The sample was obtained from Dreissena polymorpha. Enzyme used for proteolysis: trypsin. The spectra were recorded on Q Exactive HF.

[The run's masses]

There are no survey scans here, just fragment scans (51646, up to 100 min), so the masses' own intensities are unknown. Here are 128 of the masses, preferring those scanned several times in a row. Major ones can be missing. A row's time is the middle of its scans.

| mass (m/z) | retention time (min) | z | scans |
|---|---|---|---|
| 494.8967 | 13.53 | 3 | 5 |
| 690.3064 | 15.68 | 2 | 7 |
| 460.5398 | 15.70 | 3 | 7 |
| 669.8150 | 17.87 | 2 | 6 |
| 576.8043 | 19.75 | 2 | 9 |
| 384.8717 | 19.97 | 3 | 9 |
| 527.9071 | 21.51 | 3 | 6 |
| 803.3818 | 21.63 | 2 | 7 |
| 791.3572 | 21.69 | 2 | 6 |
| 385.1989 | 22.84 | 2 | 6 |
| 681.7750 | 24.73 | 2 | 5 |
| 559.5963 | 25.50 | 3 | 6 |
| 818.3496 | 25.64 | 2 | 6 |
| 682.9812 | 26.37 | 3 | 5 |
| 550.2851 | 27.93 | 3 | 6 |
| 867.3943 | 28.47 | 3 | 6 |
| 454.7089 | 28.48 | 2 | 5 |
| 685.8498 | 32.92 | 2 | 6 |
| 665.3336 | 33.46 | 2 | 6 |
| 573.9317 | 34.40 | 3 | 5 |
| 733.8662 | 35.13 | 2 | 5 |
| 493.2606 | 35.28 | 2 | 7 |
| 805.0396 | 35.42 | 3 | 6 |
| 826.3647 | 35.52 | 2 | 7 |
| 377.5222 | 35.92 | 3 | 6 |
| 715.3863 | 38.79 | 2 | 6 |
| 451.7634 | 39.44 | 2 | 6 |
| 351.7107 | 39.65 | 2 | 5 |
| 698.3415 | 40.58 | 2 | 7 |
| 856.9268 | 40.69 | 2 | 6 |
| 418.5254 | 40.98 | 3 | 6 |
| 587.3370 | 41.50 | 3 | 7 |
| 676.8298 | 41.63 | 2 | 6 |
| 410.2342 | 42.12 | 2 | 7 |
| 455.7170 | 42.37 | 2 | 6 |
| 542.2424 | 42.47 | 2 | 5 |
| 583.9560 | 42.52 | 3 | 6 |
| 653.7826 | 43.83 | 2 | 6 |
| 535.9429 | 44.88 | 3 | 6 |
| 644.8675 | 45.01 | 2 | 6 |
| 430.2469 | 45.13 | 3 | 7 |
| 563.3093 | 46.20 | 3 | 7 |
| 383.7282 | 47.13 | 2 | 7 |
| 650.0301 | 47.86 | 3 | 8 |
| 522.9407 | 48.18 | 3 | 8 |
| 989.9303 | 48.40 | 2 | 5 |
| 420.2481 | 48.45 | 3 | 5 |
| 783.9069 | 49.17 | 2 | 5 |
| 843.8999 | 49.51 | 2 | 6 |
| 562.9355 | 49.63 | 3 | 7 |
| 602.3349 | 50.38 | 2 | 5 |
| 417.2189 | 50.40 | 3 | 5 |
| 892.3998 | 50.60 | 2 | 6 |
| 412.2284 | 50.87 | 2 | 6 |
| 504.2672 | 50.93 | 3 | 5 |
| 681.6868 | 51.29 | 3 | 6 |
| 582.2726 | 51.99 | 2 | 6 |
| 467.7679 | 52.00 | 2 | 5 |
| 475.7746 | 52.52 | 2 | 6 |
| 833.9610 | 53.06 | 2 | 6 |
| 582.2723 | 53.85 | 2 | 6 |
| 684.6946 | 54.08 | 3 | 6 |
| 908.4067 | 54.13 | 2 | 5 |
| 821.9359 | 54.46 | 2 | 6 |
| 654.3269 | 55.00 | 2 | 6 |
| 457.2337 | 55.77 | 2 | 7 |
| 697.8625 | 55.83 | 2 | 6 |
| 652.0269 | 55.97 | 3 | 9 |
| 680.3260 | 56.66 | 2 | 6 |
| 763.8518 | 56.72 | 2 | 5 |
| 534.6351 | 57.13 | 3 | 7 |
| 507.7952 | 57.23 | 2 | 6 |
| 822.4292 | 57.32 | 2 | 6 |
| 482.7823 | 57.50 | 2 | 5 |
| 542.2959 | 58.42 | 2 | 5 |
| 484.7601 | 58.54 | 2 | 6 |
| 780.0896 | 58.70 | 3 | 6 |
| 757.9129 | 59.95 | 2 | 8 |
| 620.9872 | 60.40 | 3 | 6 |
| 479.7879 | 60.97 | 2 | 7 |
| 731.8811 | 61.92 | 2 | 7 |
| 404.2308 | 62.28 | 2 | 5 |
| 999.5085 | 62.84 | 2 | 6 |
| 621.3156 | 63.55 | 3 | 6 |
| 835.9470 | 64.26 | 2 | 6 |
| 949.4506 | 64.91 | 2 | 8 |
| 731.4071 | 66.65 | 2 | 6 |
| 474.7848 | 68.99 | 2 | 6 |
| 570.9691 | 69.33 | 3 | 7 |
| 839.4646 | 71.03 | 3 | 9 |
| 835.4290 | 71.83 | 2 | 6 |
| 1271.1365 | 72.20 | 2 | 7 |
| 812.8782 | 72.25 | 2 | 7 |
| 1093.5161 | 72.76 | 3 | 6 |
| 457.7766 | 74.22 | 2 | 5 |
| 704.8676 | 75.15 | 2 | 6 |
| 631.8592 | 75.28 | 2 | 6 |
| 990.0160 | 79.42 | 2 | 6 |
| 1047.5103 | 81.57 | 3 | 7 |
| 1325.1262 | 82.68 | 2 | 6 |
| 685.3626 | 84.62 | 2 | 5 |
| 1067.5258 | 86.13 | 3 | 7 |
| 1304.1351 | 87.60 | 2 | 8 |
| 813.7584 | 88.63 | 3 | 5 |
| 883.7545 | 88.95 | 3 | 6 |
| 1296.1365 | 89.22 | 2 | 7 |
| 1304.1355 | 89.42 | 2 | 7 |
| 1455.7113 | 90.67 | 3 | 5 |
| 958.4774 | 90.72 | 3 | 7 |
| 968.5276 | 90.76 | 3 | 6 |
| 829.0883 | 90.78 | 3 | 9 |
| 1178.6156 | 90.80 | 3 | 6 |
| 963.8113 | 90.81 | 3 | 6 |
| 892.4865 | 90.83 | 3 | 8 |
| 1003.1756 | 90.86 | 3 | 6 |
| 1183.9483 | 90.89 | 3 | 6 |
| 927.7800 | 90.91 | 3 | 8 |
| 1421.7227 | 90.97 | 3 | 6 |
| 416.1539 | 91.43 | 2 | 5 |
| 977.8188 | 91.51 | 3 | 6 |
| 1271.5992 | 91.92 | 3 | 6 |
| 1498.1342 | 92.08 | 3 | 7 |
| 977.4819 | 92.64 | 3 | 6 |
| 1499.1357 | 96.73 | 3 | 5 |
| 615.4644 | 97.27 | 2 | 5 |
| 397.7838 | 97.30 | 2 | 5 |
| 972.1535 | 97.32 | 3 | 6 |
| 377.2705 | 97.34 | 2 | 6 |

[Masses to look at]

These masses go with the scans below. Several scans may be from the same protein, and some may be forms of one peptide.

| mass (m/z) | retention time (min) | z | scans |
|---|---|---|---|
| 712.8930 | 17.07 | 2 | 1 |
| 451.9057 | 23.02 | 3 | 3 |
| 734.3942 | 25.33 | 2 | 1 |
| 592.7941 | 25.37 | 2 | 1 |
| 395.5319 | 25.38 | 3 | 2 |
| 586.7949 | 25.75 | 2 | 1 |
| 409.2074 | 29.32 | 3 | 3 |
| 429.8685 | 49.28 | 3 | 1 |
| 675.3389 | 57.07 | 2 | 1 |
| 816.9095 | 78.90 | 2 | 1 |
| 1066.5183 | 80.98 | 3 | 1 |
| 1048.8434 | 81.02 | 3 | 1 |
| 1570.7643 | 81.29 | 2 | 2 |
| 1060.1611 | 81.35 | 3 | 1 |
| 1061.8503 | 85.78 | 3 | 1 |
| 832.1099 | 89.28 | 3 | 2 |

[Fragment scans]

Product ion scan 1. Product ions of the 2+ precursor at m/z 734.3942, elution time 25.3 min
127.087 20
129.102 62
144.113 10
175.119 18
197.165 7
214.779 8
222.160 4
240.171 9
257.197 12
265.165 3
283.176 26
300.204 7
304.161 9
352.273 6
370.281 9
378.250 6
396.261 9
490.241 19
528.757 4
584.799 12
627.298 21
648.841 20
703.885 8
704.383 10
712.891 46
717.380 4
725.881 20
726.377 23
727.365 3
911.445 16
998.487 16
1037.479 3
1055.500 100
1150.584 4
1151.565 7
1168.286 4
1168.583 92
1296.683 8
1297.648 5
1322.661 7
Peaks accounted for: no assignments
Putative IDs: unidentified

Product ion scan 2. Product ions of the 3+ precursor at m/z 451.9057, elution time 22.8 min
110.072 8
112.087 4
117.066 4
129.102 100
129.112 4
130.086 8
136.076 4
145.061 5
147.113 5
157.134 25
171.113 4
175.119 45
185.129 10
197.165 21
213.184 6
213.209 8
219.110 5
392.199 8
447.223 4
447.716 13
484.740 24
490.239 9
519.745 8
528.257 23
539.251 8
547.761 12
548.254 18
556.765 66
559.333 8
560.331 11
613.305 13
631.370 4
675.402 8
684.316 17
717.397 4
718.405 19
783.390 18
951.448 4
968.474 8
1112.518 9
Peaks accounted for: 110.072 is imm(H), 112.087 is imm(R-NH3), 117.066 is int(GS-CO), 145.061 is int(GS), 171.113 is int(IG), 175.119 is y1, 392.199 is y5 2+, 447.223 is y6-H2O 2+, 447.716 is y6-NH3 2+, 484.740 is y7 2+, 490.239 is y3, 519.745 is y8-NH3 2+, 528.257 is y8 2+, 547.761 is y9-H2O 2+, 548.254 is y9-NH3 2+, 556.765 is y9 2+, 613.305 is y10 2+, 684.316 is y4, 783.390 is y5, 951.448 is y7-NH3, 968.474 is y7, 1112.518 is y9
Putative IDs:
1. KIGSGQVH(cam)WER: fairly confident

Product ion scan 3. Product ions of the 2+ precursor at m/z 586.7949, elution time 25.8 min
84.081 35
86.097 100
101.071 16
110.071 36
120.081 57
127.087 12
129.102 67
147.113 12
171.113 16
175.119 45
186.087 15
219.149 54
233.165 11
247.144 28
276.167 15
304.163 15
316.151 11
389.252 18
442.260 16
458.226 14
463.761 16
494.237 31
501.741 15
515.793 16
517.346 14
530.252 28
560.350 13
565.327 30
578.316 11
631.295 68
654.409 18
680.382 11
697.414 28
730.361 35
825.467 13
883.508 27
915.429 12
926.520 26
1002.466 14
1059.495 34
Peaks accounted for: 86.097 is imm(L/I), 101.071 is imm(Q), 110.071 is imm(H), 171.113 is b2, 175.119 is y1, 186.087 is int(GQ), 304.163 is y2, 458.226 is y7 2+, 494.237 is y3, 501.741 is y8 2+, 530.252 is y9 2+, 631.295 is y4, 730.361 is y5, 1002.466 is y8, 1059.495 is y9
Putative IDs:
1. IGSGQVHW(kyn)ER: fairly confident

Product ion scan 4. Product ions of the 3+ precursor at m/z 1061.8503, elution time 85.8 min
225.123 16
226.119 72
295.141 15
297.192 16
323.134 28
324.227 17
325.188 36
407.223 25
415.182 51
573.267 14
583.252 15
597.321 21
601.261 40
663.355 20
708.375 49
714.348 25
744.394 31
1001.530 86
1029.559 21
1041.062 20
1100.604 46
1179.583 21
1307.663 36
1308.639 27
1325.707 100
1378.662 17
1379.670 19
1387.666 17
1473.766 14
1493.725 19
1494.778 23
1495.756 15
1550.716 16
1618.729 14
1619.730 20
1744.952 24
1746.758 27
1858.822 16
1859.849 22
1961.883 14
Peaks accounted for: no assignments
Putative IDs: unknown

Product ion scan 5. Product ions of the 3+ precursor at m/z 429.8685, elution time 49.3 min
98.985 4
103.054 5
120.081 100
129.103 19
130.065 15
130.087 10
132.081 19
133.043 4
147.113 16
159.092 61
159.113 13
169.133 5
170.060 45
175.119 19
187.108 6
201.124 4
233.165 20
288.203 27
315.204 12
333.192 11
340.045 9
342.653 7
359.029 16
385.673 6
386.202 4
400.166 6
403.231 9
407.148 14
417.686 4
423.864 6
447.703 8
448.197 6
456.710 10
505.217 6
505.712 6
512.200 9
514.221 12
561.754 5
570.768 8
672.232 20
Peaks accounted for: 120.081 is imm(F), 175.119 is y1, 233.165 is a2, 288.203 is y2, 385.673 is b6 2+, 386.202 is y3-NH3, 400.166 is y6 2+, 403.231 is y3, 423.864 is parent-H2O 3+, 447.703 is y7-H2O 2+, 448.197 is y7-NH3 2+, 456.710 is y7 2+, 505.217 is y8-H2O 2+, 505.712 is y8-NH3 2+, 514.221 is y8 2+, 561.754 is y9-H2O 2+, 570.768 is y9 2+
Putative IDs:
1. FIDIDKDDLR + a calcium ion in place of two protons (+37.947 Da) (site open): fairly confident

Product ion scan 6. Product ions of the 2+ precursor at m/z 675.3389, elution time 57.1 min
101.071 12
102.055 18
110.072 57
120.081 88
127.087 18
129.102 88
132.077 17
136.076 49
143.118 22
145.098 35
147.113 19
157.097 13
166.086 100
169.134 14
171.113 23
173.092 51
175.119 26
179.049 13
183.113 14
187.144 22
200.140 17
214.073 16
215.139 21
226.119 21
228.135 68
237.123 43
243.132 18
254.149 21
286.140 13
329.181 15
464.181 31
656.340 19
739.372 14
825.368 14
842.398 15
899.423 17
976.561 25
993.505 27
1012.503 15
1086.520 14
Peaks accounted for: 102.055 is imm(E), 120.081 is imm(F), 166.086 is y1, 200.140 is a3, 228.135 is b3, 237.123 is y2, 825.368 is b9-NH3, 842.398 is b9, 899.423 is b10, 993.505 is y10, 1012.503 is b11
Putative IDs:
1. GGLEGDNKAGLTAF: confident

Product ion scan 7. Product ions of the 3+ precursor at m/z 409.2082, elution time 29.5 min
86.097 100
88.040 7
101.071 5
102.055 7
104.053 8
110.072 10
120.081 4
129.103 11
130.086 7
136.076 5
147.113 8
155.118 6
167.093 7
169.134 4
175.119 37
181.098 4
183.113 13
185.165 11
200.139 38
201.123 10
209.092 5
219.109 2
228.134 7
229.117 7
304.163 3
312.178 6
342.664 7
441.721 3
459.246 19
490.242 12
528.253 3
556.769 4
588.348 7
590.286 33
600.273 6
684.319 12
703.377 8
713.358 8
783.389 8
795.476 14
Against scan 3, the neutral mass is about 53.03 Da heavier. The peaks in common include that scan's y1 and y2. Moved by the same mass, divided by the ion's charge: that scan's y4 to 684.319, y5 to 783.389, y8 2+ to 528.253, y9 2+ to 556.769.
Peaks accounted for: 86.097 is imm(L/I), 101.071 is imm(Q), 102.055 is imm(E), 110.072 is imm(H), 175.119 is y1, 200.139 is int(QV-CO), 228.134 is int(QV), 304.163 is y2, 342.664 is y4 2+, 490.242 is y3, 528.253 is y8 2+, 556.769 is y9 2+, 684.319 is y4, 783.389 is y5
Putative IDs:
1. IGSGQVH(cam)WER: leaning

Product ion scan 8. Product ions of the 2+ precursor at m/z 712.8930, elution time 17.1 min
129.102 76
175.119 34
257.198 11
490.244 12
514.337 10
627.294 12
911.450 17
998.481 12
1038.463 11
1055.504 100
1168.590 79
Peaks accounted for: 175.119 is y1, 257.198 is b2, 490.244 is y3, 514.337 is b5, 911.450 is y7, 998.481 is y8, 1055.504 is y9, 1168.590 is y10
Putative IDs:
1. KKIGSGQVHWER: confident

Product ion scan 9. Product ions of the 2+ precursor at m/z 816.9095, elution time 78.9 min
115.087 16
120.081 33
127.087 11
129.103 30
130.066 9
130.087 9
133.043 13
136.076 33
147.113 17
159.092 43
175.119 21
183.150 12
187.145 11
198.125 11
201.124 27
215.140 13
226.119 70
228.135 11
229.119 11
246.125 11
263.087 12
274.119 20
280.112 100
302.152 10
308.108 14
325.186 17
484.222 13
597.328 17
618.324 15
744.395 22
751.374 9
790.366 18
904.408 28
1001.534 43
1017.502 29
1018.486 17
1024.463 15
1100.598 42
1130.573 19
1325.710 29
Peaks accounted for: 120.081 is imm(F), 129.103 is y1-H2O, 130.087 is y1-NH3, 133.043 is a1, 136.076 is imm(Y), 147.113 is y1, 198.125 is int(PQ-CO), 201.124 is int(TV), 226.119 is int(PQ), 228.135 is int(QV), 280.112 is a2, 308.108 is b2, 325.186 is int(PQV), 597.328 is y5, 744.395 is y6, 790.366 is b7, 1001.534 is y9, 1018.486 is b9-H2O, 1100.598 is y10, 1325.710 is y12
Putative IDs:
1. C(cam)FPQVGTVFSSYLK: confident

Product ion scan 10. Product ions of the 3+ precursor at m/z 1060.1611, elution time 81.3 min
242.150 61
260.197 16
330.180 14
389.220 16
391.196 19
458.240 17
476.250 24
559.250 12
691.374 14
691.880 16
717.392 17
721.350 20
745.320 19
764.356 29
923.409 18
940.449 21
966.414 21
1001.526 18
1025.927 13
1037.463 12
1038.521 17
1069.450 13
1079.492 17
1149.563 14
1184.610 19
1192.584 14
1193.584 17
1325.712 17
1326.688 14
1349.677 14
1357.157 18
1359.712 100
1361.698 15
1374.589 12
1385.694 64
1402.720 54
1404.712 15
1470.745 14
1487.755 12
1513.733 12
Peaks accounted for: 260.197 is y2, 559.250 is b5, 745.320 is b13 2+, 1001.526 is y9, 1325.712 is y12
Putative IDs:
1. ISGDWILSHQQADGC(cam)FPQVGTVFSSYLK with a calcium ion in place of two protons (+37.947 Da); the site is not settled: tentative

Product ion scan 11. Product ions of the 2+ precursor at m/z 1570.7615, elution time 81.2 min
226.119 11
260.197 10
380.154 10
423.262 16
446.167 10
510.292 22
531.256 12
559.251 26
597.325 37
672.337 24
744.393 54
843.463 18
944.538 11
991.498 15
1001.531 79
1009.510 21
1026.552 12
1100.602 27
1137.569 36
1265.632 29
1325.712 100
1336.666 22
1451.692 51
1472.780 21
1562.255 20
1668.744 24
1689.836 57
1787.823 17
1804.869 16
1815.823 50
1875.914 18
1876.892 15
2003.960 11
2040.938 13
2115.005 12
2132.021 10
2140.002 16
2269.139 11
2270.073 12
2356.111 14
Against scan 9, the neutral mass is about 1507.70 Da heavier. The peaks in common include scan 9's y5, y6, y9, y10 and y12. Moved by the same mass: that scan's b2 to 1815.823 (b16 here).
Peaks accounted for: 226.119 is int(PQ), 260.197 is y2, 423.262 is y3, 446.167 is int(SGDW), 510.292 is y4, 531.256 is a5, 559.251 is b5, 597.325 is y5, 672.337 is b6, 744.393 is y6, 843.463 is y7, 991.498 is b9-H2O, 1001.531 is y9, 1009.510 is b9, 1100.602 is y10, 1137.569 is b10, 1265.632 is b11, 1325.712 is y12, 1336.666 is b12, 1451.692 is b13, 1472.780 is y13, 1562.255 is parent-NH3 2+, 1668.744 is b15, 1689.836 is y15, 1787.823 is y16-NH3, 1804.869 is y16, 1815.823 is b16, 1875.914 is y17, 2003.960 is y18, 2040.938 is b18, 2115.005 is y19-NH3, 2132.021 is y19, 2140.002 is b19, 2356.111 is y21
Putative IDs:
1. ISGDWILSHQQADGC(cam)FPQVGTVFSSYLK: confident

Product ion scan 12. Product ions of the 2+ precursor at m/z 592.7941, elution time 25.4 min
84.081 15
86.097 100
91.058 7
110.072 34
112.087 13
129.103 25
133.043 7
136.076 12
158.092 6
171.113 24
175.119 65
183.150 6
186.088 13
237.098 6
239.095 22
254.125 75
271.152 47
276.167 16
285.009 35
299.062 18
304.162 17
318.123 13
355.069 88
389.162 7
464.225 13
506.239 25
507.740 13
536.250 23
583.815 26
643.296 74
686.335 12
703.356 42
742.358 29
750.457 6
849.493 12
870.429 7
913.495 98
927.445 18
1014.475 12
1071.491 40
Relative to scan 3, this peptide measures about 12.00 Da heavier. Recurring here: that scan's b2, y1 and y2. Moved by the same mass, divided by the ion's charge: that scan's y3 to 506.239, y4 to 643.296, y5 to 742.358, y7 2+ to 464.225, y8 to 1014.475.
Peaks accounted for: 86.097 is imm(L/I), 110.072 is imm(H), 112.087 is imm(R-NH3), 158.092 is y1-NH3, 171.113 is b2, 175.119 is y1, 186.088 is int(GQ), 304.162 is y2, 464.225 is y7 2+, 506.239 is y3, 507.740 is y8 2+, 536.250 is y9 2+, 643.296 is y4, 742.358 is y5, 870.429 is y6, 927.445 is y7, 1014.475 is y8, 1071.491 is y9
Putative IDs:
1. IGSGQVHW(ox)ER: leaning

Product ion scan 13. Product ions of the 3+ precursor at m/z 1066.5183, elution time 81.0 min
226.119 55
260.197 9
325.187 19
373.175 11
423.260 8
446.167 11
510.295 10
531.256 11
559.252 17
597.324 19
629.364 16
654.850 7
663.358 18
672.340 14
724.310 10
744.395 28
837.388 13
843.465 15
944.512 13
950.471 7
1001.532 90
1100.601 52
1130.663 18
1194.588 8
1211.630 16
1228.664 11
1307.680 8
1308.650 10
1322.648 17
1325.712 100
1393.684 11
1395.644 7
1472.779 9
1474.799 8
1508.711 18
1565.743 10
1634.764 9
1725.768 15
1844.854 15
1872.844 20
Compared with scan 11, the neutral mass is about 57.02 Da heavier. Recurring here: scan 11's y4, y5, y6, y7, y9, y10, y12 and y13. Shifted by that mass: that scan's b10 to 1194.588, b11 to 1322.648, b12 to 1393.684, b13 to 1508.711, b15 to 1725.768.
Peaks accounted for: 226.119 is int(PQ), 260.197 is y2, 325.187 is int(PQV), 373.175 is b4, 423.260 is y3, 446.167 is int(SGDW), 510.295 is y4, 531.256 is a5, 559.252 is b5, 597.324 is y5, 654.850 is y12-NH3 2+, 663.358 is y12 2+, 672.340 is b6, 744.395 is y6, 843.465 is y7, 944.512 is y8, 1001.532 is y9, 1100.601 is y10, 1194.588 is b10, 1211.630 is y11-NH3, 1228.664 is y11, 1322.648 is b11, 1325.712 is y12, 1393.684 is b12, 1472.779 is y13, 1508.711 is b13, 1565.743 is b14, 1725.768 is b15, 1844.854 is a16, 1872.844 is b16
Putative IDs:
1. ISGDWILSH(cam)QQADGC(cam)FPQVGTVFSSYLK: leaning

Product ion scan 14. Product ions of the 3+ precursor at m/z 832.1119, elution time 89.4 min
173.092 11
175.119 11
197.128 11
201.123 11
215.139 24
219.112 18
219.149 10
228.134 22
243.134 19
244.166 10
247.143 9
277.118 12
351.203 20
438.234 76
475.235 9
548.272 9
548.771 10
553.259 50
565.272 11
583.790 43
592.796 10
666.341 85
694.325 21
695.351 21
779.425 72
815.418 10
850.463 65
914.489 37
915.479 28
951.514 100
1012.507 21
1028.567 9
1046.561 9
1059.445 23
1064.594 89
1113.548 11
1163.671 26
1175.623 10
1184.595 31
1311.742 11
Peaks accounted for: 173.092 is int(TA), 197.128 is int(LT-H2O), 215.139 is int(LT), 219.112 is int(AF), 219.149 is int(FV-CO), 228.134 is b3, 243.134 is int(LE), 247.143 is int(FV), 351.203 is y3, 438.234 is y4, 548.272 is b12-H2O 2+, 548.771 is b12-NH3 2+, 553.259 is y5, 583.790 is b13-H2O 2+, 592.796 is b13 2+, 666.341 is y6, 779.425 is y7, 850.463 is y8, 951.514 is y9, 1012.507 is b11, 1064.594 is y10, 1113.548 is b12, 1163.671 is y11, 1184.595 is b13
Putative IDs:
1. GGLEGDNKAGLTAFVLTALIDSGFK: confident

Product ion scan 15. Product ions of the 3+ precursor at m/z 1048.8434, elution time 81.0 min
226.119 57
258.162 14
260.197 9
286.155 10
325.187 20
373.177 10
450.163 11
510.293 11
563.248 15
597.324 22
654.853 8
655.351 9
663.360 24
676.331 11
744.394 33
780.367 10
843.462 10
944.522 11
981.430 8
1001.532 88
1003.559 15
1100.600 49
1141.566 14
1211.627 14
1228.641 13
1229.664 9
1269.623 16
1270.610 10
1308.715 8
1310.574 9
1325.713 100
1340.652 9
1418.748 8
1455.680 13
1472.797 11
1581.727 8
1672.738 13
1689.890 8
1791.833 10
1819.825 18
Compared with scan 11, the neutral mass is about 4.00 Da heavier. Shared peaks include that scan's y2, y4, y5, y6, y7, y9, y10 and y12. Moved by the same mass: scan 11's b5 to 563.248, b6 to 676.331, b10 to 1141.566, b11 to 1269.623, b12 to 1340.652.
Peaks accounted for: 226.119 is int(PQ), 260.197 is y2, 325.187 is int(PQV), 450.163 is int(SGDW(kyn)), 510.293 is y4, 563.248 is b5, 597.324 is y5, 654.853 is y12-NH3 2+, 655.351 is y12-NH3 2+ iso1, 663.360 is y12 2+, 676.331 is b6, 744.394 is y6, 843.462 is y7, 1001.532 is y9, 1100.600 is y10, 1141.566 is b10, 1211.627 is y11-NH3, 1269.623 is b11, 1325.713 is y12, 1340.652 is b12, 1455.680 is b13, 1672.738 is b15, 1819.825 is b16
Putative IDs:
1. ISGDW(kyn)ILSHQQADGC(cam)FPQVGTVFSSYLK: fairly confident

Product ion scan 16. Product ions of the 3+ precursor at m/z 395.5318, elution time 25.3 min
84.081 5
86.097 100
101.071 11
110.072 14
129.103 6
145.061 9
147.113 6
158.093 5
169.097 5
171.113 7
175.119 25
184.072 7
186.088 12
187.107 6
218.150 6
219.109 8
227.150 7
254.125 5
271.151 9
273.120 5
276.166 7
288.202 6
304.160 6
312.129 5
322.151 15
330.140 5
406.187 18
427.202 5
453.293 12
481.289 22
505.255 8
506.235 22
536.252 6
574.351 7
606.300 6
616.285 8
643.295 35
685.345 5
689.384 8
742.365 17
Against scan 3, the neutral mass is about 12.00 Da heavier. Recurring here: that scan's b2, y1 and y2. Shifted by that mass, divided by the ion's charge: that scan's y3 to 506.235, y4 to 643.295, y5 to 742.365, y9 2+ to 536.252.
Peaks accounted for: 86.097 is imm(L/I), 101.071 is imm(Q), 110.072 is imm(H), 145.061 is int(GS), 158.093 is y1-NH3, 171.113 is b2, 175.119 is y1, 186.088 is int(GQ), 273.120 is int(SGQ), 304.160 is y2, 322.151 is y4 2+, 330.140 is int(GSGQ), 427.202 is y6-NH3 2+, 506.235 is y3, 536.252 is y9 2+, 643.295 is y4, 742.365 is y5
Putative IDs:
1. IGSGQVHW(ox)ER: fairly confident

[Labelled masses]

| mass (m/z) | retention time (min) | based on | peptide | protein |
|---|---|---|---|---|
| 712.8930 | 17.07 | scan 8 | KKIGSGQVHWER | Alpha-2-macroglobulin (A0A9D4K7I7) |
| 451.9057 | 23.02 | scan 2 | KIGSGQVH(cam)WER | Alpha-2-macroglobulin (A0A9D4K7I7) |
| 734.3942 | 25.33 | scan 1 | no label | - |
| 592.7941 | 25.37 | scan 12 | IGSGQVHW(ox)ER (uncertain) | Alpha-2-macroglobulin (A0A9D4K7I7), if the peptide is right |
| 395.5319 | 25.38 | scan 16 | IGSGQVHW(ox)ER | Alpha-2-macroglobulin (A0A9D4K7I7) |
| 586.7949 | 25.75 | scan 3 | IGSGQVHW(kyn)ER | Alpha-2-macroglobulin (A0A9D4K7I7) |
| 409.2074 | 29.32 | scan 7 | IGSGQVH(cam)WER (uncertain) | Alpha-2-macroglobulin (A0A9D4K7I7), if the peptide is right |
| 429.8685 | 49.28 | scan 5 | FIDIDKDDLR with a calcium ion in place of two protons (+37.947 Da); the site is not settled | Alpha-2-macroglobulin (A0A9D4K7I7) |
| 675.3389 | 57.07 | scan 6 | GGLEGDNKAGLTAF | Alpha-2-macroglobulin (A0A9D4K7I7) |
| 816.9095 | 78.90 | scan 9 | C(cam)FPQVGTVFSSYLK | Alpha-2-macroglobulin (A0A9D4K7I7) |
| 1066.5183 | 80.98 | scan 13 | ISGDWILSH(cam)QQADGC(cam)FPQVGTVFSSYLK (uncertain) | Alpha-2-macroglobulin (A0A9D4K7I7), if the peptide is right |
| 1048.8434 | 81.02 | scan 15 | ISGDW(kyn)ILSHQQADGC(cam)FPQVGTVFSSYLK | Alpha-2-macroglobulin (A0A9D4K7I7) |
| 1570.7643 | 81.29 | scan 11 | ISGDWILSHQQADGC(cam)FPQVGTVFSSYLK | Alpha-2-macroglobulin (A0A9D4K7I7) |
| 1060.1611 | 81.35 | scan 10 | ISGDWILSHQQADGC(cam)FPQVGTVFSSYLK plus a calcium ion in place of two protons (+37.947 Da), site not determined (only a guess) | Alpha-2-macroglobulin (A0A9D4K7I7), if the peptide is right |
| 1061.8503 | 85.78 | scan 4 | no label | - |
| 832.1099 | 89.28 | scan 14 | GGLEGDNKAGLTAFVLTALIDSGFK | Alpha-2-macroglobulin (A0A9D4K7I7) |

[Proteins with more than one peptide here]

- Scans 2, 3, 5, 6, 8, 9, 11, 14, 15 and 16: 8 peptides of Alpha-2-macroglobulin (DPMN_107739, A0A9D4K7I7). These scans cover residues 1201-1263 and 1318-1329 of its 1786 residues. Scans 7, 10, 12 and 13 may belong here too.